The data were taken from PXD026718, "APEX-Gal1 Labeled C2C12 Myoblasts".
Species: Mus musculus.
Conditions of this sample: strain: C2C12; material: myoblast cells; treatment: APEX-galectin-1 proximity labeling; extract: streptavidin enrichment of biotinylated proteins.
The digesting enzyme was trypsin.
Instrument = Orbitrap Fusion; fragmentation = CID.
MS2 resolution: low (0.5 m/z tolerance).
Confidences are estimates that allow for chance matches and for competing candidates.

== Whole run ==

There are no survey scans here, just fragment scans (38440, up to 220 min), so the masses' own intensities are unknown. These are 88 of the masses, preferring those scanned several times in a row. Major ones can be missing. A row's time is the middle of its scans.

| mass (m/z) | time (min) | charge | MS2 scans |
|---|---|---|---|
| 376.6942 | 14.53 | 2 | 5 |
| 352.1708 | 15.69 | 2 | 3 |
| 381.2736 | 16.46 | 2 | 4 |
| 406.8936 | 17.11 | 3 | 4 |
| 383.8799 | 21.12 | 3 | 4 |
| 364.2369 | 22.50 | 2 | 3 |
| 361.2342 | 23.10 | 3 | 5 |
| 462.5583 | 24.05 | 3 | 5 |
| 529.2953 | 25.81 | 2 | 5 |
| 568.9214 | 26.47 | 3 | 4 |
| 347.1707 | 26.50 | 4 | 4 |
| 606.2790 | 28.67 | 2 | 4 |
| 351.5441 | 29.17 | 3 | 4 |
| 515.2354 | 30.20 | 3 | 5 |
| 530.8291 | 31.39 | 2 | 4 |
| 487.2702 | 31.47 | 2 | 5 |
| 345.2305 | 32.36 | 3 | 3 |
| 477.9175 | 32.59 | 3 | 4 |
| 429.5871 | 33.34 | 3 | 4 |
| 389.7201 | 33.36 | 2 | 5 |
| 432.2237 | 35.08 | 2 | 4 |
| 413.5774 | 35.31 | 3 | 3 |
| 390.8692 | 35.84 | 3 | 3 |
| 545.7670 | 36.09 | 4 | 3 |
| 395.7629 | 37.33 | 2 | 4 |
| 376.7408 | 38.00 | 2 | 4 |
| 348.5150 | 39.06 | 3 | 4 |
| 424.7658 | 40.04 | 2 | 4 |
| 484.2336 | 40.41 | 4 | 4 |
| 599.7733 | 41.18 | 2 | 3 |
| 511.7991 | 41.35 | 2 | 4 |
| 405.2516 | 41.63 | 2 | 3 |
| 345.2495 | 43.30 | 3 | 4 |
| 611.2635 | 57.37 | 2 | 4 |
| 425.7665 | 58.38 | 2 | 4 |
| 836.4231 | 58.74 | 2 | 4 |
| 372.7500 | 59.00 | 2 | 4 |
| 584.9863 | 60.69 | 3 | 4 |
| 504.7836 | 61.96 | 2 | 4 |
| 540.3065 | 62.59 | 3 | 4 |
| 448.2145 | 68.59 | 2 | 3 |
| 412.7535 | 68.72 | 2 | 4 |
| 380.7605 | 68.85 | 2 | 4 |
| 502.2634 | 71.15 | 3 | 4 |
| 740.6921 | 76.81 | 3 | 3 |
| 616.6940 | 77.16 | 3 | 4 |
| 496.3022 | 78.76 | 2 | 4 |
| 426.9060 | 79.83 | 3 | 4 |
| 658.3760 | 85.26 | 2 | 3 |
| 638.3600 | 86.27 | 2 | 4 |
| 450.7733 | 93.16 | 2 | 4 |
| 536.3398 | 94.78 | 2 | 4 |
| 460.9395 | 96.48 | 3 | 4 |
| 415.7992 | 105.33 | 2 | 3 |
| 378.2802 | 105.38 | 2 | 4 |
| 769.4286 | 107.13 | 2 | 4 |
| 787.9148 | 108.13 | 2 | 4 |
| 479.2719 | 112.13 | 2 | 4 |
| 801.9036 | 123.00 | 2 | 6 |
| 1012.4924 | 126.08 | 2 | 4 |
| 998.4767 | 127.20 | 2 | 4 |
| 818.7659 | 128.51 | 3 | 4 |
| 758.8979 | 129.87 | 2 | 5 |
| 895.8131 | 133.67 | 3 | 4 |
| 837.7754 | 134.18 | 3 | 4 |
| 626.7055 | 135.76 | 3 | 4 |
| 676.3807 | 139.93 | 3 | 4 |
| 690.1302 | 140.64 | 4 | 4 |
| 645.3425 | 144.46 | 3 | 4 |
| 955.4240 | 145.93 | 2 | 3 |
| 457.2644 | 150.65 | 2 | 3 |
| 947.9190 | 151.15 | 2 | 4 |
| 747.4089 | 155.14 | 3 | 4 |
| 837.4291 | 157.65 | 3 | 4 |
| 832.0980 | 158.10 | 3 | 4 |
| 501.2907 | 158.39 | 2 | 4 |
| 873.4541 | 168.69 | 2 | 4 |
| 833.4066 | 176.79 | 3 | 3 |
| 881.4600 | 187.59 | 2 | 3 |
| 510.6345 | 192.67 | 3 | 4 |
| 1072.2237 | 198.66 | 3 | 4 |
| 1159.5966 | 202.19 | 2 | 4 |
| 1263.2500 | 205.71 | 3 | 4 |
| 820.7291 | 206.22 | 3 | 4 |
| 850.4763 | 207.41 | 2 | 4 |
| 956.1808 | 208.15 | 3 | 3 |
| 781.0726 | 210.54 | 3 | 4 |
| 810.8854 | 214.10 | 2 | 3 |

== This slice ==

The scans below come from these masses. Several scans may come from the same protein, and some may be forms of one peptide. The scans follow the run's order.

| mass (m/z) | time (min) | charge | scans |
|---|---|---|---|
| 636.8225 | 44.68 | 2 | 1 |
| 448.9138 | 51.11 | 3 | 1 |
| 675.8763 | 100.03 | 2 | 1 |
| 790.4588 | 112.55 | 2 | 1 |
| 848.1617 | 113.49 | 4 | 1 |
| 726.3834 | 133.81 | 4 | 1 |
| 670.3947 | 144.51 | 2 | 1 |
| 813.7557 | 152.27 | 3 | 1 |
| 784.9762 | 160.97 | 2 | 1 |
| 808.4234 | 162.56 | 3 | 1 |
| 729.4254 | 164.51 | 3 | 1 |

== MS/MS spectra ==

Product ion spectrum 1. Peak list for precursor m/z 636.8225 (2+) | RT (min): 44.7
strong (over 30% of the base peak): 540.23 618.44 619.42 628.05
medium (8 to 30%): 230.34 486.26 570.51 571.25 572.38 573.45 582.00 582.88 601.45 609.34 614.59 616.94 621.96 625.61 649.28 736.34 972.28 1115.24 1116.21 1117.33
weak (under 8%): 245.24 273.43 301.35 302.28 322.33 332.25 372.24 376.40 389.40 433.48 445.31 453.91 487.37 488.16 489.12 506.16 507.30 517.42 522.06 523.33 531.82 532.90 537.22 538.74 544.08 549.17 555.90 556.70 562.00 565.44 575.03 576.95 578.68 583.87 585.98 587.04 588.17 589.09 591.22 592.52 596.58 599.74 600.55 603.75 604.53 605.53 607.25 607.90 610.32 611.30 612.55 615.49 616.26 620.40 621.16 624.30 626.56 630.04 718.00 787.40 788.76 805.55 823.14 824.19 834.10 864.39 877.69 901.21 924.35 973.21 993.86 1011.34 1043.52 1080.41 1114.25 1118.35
Identified fragments:
y5: 537.22
y6: 624.30
y7: 787.40
y9: 972.28
b2: 372.24
b3: 486.26
b4: 649.28
b5: 736.34
b7: 924.35
b8: 1011.34
y6-NH3: 607.25
b9-H2O: 1080.41
prec-H2O++: 628.05
b3 isotope: 487.37
y9 isotope: 973.21
Call: (tmt)-AANYSSTSSR (high)
Protein: Transmembrane protein 43 (Tmem43, Q9DBS1)

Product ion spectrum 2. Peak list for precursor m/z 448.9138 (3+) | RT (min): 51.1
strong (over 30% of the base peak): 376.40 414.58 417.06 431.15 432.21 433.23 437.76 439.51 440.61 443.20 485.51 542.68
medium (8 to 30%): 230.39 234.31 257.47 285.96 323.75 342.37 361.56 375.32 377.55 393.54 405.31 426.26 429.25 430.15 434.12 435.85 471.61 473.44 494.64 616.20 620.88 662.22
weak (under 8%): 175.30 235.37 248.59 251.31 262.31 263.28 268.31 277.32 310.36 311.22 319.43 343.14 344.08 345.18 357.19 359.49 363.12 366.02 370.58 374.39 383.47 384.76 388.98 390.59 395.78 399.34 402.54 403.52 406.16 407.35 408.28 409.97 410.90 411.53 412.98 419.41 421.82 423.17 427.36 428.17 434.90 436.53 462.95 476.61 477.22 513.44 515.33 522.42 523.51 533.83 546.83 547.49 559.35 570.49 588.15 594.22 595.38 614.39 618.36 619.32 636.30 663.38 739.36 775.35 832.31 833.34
Identified fragments:
y1: 376.40
y2: 513.44
y2++: 257.47
y3: 570.49
y3++: 285.96
y4++: 342.37
y7++: 542.68
y8++: 616.20
b5: 662.22
b6: 775.35
b7: 832.31
b7++: 417.06
b8++: 485.51
prec-H2O+++: 443.20
y1 isotope: 377.55
b5 isotope: 663.38
b7 isotope: 833.34
Call: NFDREIGHK(tmt) (fairly high)
Protein: Transmembrane protein 43 (Tmem43, Q9DBS1)

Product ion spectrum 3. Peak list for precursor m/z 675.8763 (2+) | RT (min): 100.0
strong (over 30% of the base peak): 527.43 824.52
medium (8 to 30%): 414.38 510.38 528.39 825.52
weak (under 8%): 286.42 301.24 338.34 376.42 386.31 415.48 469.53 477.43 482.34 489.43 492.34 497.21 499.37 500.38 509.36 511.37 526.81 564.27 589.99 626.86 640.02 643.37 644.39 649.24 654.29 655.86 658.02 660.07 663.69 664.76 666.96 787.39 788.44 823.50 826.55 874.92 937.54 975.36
Identified fragments:
y1: 376.42
y2: 477.43
y5: 824.52
y6: 937.54
b4: 414.38
b5: 527.43
b5-H2O: 509.36
b5-NH3: 510.38
a5: 499.37
prec-H2O++: 666.96
b4 isotope: 415.48
b5-NH3 isotope: 511.37
b5 isotope: 528.39
y5 isotope: 825.52
Call: GDQLIPYSTK(tmt) (high)
Protein: Transmembrane protein 43 (Tmem43, Q9DBS1)

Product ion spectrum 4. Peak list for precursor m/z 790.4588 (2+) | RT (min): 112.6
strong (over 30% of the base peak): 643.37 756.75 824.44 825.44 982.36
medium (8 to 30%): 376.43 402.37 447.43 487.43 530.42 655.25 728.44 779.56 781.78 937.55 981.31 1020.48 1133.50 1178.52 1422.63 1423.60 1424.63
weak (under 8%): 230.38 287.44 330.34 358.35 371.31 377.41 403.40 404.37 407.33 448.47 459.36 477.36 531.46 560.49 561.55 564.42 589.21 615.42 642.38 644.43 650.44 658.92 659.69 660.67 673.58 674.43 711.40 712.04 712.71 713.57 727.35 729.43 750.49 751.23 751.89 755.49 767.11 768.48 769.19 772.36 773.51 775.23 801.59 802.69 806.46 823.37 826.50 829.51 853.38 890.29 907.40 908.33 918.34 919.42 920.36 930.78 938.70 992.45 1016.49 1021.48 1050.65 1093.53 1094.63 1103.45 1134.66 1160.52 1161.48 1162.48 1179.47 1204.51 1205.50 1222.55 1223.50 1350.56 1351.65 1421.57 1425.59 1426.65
Relative to scan 3, the neutral mass is about 229.16 Da heavier. The peaks in common include that scan's y1, y2, y5 and y6. Shifted by that mass: scan 3's b4 to 643.37, b5 to 756.75.
Identified fragments:
y1: 376.43
y2: 477.36
y3: 564.42
y4: 727.35
y5: 824.44
y6: 937.55
y7: 1050.65
y8: 1178.52
b2: 402.37
b3: 530.42
b4: 643.37
b5: 756.75
b7: 1016.49
y1-H2O: 358.35
y5-H2O: 806.46
a4: 615.42
a5: 728.44
prec-H2O++: 781.78
y1 isotope: 377.41
b2 isotope: 403.40
b3 isotope: 531.46
b4 isotope: 644.43
y5 isotope: 825.44
y6 isotope: 938.70
y8 isotope: 1179.47
Call: (tmt)-GDQLIPYSTK(tmt) (high)
Protein: Transmembrane protein 43 (Tmem43, Q9DBS1)

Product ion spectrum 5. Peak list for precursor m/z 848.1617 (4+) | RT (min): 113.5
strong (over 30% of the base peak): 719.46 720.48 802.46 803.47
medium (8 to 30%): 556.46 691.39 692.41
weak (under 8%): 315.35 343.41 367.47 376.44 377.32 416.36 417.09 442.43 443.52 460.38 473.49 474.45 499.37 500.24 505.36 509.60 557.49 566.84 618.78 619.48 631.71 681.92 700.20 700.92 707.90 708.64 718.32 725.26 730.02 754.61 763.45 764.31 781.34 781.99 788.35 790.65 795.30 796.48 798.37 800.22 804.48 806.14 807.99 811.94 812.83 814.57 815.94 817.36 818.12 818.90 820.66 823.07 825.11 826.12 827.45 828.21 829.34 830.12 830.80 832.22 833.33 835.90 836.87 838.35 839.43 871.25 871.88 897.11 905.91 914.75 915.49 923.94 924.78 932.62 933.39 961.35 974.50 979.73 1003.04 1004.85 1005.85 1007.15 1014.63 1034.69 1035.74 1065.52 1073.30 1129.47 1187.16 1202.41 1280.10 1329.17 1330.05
Identified fragments:
y1: 376.44
y2++: 367.47
y6++: 566.84
y8++: 681.92
y9++: 763.45
y13++: 979.73
b6: 788.35
b22++: 1329.17
Call: HVEMYQWVETEESSEYTEDGQVK(tmt)K(tmt) (fairly high)
Protein: Transmembrane protein 43 (Tmem43, Q9DBS1)

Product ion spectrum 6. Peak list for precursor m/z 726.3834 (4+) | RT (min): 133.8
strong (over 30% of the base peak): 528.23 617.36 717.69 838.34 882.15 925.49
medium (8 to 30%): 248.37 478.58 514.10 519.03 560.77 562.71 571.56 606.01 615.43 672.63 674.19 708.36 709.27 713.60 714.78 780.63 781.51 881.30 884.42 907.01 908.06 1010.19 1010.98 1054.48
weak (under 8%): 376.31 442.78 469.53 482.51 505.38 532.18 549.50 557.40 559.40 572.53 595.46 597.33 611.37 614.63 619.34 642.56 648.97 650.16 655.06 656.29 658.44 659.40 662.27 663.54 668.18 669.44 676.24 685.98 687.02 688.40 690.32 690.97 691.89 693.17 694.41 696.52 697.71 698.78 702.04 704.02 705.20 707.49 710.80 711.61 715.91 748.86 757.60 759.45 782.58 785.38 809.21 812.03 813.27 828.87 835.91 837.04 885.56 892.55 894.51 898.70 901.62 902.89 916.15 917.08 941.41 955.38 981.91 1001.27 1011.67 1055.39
Identified fragments:
y5: 559.40
y6: 658.44
y7: 757.60
y8: 894.51
y15++: 780.63
y16++: 838.34
y17++: 881.30
y20++: 1010.19
b6: 884.42
b7: 941.41
b8: 1054.48
b9++: 571.56
y18+++ or y12++: 617.36
y13++ or y20+++: 674.19
y6 isotope: 659.40
b6 isotope: 885.56
b8 isotope: 1055.39
Call: (tmt)-VSFSYAGLSSDDPDLGPAHVVTVIAR (high)
Protein: Transmembrane protein 43 (Tmem43, Q9DBS1)

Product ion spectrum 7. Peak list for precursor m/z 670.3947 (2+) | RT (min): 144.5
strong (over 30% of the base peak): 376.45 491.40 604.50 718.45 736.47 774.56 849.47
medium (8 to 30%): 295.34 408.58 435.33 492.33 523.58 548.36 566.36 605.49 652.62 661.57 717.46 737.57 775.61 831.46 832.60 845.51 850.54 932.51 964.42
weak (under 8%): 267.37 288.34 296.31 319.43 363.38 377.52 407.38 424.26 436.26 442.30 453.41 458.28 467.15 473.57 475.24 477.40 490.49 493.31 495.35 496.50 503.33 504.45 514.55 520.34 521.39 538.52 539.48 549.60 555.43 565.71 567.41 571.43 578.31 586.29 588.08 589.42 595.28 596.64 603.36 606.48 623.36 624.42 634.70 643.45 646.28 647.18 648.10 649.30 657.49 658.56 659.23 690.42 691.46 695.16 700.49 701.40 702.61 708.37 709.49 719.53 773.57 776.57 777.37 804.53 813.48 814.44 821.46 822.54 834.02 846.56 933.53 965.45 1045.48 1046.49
Identified fragments:
y1: 376.45
y2: 491.40
y3: 604.50
y4: 717.46
y5: 774.56
y6: 845.51
y7: 932.51
y8++: 523.58
b2: 295.34
b4: 495.35
b5: 566.36
b6: 623.36
b7: 736.47
b8: 849.47
b9: 964.42
y4-NH3: 700.49
b4-H2O: 477.40
b5-H2O: 548.36
b7-H2O: 718.45
b8-H2O: 831.46
prec-H2O++: 661.57
y1 isotope: 377.52
y2 isotope: 492.33
b4 isotope: 496.50
b5 isotope: 567.41
y3 isotope: 605.49
b6 isotope: 624.42
b7-H2O isotope: 719.53
b7 isotope: 737.57
y5 isotope: 775.61
b8-H2O isotope: 832.60
y6 isotope: 846.56
b8 isotope: 850.54
y7 isotope: 933.53
b9 isotope: 965.45
Call: FFLSAGLIDK(tmt) (high)
Protein: Transmembrane protein 43 (Tmem43, Q9DBS1)

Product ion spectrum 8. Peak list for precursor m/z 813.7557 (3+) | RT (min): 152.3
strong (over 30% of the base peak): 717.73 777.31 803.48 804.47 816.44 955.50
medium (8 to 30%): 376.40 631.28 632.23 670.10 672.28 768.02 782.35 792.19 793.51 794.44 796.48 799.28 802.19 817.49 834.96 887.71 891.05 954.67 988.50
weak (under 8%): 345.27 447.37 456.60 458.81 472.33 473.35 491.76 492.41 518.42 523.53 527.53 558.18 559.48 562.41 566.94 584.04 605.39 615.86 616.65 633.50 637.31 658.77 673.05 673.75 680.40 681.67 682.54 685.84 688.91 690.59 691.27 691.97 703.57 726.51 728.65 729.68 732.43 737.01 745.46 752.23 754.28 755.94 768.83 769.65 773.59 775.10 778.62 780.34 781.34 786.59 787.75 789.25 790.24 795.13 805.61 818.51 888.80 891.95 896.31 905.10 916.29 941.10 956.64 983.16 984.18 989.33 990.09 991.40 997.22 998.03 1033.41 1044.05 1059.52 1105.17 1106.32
Identified fragments:
y3: 345.27
y4: 473.35
y7: 816.44
y8: 887.71
y9: 988.50
y10: 1059.52
b13++: 777.31
b10-H2O++: 631.28
b12-H2O++: 717.73
b13-H2O++: 768.02
b6-H2O or y7-NH3: 799.28
y8 isotope: 888.80
y9 isotope: 989.33
Call: (tmt)-NPSAM(ox)AVESFTATAPFVQIGR (fairly high)
Protein: Transmembrane protein 43 (Tmem43, Q9DBS1)

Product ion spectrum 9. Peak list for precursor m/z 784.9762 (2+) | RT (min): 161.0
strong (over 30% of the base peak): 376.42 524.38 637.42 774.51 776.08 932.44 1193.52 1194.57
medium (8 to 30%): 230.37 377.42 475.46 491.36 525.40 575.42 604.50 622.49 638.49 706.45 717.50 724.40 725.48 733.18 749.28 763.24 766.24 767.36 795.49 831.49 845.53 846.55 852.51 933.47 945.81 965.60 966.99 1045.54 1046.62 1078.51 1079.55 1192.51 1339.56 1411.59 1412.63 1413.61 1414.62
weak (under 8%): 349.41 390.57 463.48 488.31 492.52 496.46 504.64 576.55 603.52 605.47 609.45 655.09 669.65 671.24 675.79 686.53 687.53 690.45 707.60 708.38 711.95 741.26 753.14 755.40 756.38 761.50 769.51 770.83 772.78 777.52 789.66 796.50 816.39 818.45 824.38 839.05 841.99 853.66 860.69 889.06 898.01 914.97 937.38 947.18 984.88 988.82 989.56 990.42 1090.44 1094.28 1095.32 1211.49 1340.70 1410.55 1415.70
Compared with scan 7, this peptide measures about 229.16 Da heavier. Recurring here: that scan's y1, y2, y3, y4, y5, y6 and y7. Shifted by that mass: that scan's b2 to 524.38, b4 to 724.40, b5 to 795.49, b6 to 852.51, b7 to 965.60.
Identified fragments:
y1: 376.42
y2: 491.36
y3: 604.50
y4: 717.50
y5: 774.51
y6: 845.53
y7: 932.44
y8: 1045.54
y9: 1192.51
b2: 524.38
b3: 637.42
b4: 724.40
b5: 795.49
b6: 852.51
b7: 965.60
b8: 1078.51
b9: 1193.52
b4-H2O: 706.45
b5-H2O: 777.52
a1: 349.41
a2: 496.46
a3: 609.45
prec-H2O++: 776.08
y2 isotope: 492.52
b2 isotope: 525.40
y3 isotope: 605.47
b3 isotope: 638.49
b4-H2O isotope: 707.60
b4 isotope: 725.48
b5 isotope: 796.50
y6 isotope: 846.55
b6 isotope: 853.66
y7 isotope: 933.47
y8 isotope: 1046.62
b8 isotope: 1079.55
b9 isotope: 1194.57
Call: (tmt)-FFLSAGLIDK(tmt) (high)
Protein: Transmembrane protein 43 (Tmem43, Q9DBS1)

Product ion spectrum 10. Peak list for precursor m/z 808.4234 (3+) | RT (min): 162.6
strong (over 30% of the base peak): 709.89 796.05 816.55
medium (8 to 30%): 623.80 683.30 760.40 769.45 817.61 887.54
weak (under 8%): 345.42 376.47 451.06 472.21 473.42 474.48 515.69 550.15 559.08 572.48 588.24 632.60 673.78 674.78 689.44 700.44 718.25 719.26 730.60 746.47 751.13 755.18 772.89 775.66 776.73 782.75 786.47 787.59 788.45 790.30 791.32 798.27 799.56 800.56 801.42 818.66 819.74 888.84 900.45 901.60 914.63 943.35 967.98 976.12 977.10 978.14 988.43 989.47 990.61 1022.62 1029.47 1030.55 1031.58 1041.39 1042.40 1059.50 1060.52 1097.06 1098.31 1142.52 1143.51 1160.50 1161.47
Compared with scan 8, the neutral mass is about 16.00 Da lighter. The peaks in common include scan 8's y4, y7, y8 and y9.
Identified fragments:
y4: 473.42
y5: 572.48
y6: 719.26
y7: 816.55
y8: 887.54
y9: 988.43
b8: 1029.47
b11++: 683.30
b17++: 976.12
y7-NH3: 799.56
b11-H2O++: 673.78
b10-H2O++ or b10-NH3++: 623.80
y4 isotope: 474.48
y7-NH3 isotope: 800.56
y7 isotope: 817.61
b8 isotope: 1030.55
Call: (tmt)-NPSAMAVESFTATAPFVQIGR (high)
Protein: Transmembrane protein 43 (Tmem43, Q9DBS1)

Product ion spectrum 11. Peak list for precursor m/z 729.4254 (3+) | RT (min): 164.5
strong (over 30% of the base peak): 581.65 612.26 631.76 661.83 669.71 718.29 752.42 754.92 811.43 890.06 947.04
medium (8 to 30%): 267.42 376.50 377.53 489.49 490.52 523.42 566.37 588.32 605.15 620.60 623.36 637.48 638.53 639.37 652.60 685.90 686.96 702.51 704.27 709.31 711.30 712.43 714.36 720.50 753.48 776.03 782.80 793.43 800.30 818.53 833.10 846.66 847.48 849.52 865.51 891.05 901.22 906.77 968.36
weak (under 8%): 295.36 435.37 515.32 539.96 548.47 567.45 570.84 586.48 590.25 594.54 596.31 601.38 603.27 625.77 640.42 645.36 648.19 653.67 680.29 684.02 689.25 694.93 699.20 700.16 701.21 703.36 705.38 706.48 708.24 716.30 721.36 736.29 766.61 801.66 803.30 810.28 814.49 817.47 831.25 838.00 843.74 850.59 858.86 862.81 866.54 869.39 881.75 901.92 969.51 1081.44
Against scan 7, the neutral mass is about 846.48 Da heavier. The peaks in common include that scan's b5, b6, b8 and y1. Moved by the same mass, divided by the ion's charge: that scan's y8++ to 947.04 (y13++ here).
Identified fragments:
y1: 376.50
y2: 523.42
y3: 637.48
y4: 752.42
y5: 865.51
y6++: 612.26
y7++: 669.71
y9++: 782.80
y10++: 811.43
y11++: 846.66
y12++: 890.06
y13++: 947.04
y13+++: 631.76
b5: 566.37
b6: 623.36
b8: 849.52
b10++: 661.83
b11++: 718.29
b10-H2O++: 652.60
y1 isotope: 377.53
b5 isotope: 567.45
y3 isotope: 638.53
y4 isotope: 753.48
b8 isotope: 850.59
y5 isotope: 866.54
Call: FFLSAGLIDK(tmt)IDNFK(tmt) (high)
Protein: Transmembrane protein 43 (Tmem43, Q9DBS1)

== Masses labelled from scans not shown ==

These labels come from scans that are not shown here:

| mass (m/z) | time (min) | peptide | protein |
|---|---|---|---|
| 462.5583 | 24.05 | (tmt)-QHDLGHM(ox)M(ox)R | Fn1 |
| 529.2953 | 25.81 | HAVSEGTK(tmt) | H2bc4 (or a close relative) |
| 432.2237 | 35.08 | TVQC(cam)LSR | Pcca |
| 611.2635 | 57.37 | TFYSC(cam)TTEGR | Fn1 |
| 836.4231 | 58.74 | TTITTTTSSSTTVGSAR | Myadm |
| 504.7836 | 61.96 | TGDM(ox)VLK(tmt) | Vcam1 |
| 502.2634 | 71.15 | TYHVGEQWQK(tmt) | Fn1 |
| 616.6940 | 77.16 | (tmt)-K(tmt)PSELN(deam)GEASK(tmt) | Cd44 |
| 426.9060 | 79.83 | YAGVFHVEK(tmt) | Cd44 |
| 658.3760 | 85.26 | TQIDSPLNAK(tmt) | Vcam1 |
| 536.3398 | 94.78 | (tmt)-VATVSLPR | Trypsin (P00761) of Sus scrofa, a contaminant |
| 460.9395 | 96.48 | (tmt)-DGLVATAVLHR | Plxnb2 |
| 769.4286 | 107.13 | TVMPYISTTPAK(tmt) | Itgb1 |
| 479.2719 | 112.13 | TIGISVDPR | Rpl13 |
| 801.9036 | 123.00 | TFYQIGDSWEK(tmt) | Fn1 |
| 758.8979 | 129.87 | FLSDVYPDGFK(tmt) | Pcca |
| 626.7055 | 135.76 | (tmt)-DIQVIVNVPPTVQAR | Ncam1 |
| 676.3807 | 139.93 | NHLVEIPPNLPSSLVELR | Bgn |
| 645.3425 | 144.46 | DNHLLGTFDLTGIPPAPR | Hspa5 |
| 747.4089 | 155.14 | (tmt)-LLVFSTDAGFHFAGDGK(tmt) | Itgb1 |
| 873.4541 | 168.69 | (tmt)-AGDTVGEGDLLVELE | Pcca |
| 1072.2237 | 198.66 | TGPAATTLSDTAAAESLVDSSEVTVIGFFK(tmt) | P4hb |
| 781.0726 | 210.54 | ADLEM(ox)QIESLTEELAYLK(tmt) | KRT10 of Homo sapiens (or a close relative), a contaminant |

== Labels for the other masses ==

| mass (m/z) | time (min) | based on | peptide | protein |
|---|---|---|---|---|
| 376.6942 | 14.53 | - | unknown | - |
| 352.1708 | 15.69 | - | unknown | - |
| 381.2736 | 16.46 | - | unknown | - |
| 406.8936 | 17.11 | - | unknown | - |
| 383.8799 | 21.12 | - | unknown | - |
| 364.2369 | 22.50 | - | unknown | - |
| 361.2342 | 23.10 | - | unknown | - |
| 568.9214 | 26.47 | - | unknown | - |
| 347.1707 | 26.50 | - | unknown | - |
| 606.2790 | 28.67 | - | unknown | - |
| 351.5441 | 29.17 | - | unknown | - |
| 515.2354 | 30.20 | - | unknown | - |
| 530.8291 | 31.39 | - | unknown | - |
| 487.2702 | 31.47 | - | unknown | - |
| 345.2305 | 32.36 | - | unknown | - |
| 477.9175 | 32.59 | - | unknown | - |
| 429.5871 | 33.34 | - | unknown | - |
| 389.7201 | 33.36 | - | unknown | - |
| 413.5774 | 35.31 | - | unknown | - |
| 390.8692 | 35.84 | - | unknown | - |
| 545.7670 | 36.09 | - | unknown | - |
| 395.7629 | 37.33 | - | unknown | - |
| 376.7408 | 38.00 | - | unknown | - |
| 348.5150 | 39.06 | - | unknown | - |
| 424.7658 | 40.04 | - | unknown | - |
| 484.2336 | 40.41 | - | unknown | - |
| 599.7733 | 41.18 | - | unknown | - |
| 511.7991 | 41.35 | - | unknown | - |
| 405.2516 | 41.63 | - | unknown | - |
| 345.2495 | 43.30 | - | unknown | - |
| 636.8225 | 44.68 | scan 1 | (tmt)-AANYSSTSSR | Tmem43 |
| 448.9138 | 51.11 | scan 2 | NFDREIGHK(tmt) | Tmem43 |
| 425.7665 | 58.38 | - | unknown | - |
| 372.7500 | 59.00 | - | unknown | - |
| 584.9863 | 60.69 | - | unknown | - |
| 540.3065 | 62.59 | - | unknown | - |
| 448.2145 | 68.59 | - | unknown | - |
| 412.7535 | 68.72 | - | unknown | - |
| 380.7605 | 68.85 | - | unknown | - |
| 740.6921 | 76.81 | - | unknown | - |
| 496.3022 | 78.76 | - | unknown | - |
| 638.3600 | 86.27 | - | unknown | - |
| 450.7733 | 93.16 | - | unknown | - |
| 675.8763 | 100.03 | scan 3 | GDQLIPYSTK(tmt) | Tmem43 |
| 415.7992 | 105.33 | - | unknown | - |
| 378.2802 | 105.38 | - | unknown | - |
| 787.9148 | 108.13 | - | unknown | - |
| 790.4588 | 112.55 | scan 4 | (tmt)-GDQLIPYSTK(tmt) | Tmem43 |
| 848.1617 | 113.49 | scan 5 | HVEMYQWVETEESSEYTEDGQVK(tmt)K(tmt) | Tmem43 |
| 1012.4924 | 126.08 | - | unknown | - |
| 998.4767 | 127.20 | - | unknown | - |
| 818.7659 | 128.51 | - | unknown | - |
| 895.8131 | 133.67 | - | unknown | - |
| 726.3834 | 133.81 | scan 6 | (tmt)-VSFSYAGLSSDDPDLGPAHVVTVIAR | Tmem43 |
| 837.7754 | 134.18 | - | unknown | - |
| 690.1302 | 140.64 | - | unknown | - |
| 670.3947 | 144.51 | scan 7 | FFLSAGLIDK(tmt) | Tmem43 |
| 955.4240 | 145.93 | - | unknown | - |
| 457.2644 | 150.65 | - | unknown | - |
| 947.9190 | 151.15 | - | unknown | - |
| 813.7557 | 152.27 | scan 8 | (tmt)-NPSAM(ox)AVESFTATAPFVQIGR | Tmem43 |
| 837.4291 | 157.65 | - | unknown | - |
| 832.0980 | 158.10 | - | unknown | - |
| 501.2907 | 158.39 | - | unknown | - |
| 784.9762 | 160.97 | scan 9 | (tmt)-FFLSAGLIDK(tmt) | Tmem43 |
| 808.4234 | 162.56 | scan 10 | (tmt)-NPSAMAVESFTATAPFVQIGR | Tmem43 |
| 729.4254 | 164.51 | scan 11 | FFLSAGLIDK(tmt)IDNFK(tmt) | Tmem43 |
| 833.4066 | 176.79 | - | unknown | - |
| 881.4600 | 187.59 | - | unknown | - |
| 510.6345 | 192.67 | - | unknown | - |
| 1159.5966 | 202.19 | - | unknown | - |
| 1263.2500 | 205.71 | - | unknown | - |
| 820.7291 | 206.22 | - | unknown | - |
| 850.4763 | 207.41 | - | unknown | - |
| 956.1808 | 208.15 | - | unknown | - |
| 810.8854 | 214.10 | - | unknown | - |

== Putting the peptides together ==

- Scans 1, 2, 3, 4, 5, 6, 7, 8, 9, 10 and 11: 8 peptides of Transmembrane protein 43 (Tmem43, Q9DBS1). These scans cover residues 2-11, 118-141, 160-204, 241-266 and 269-278 of its 400 residues.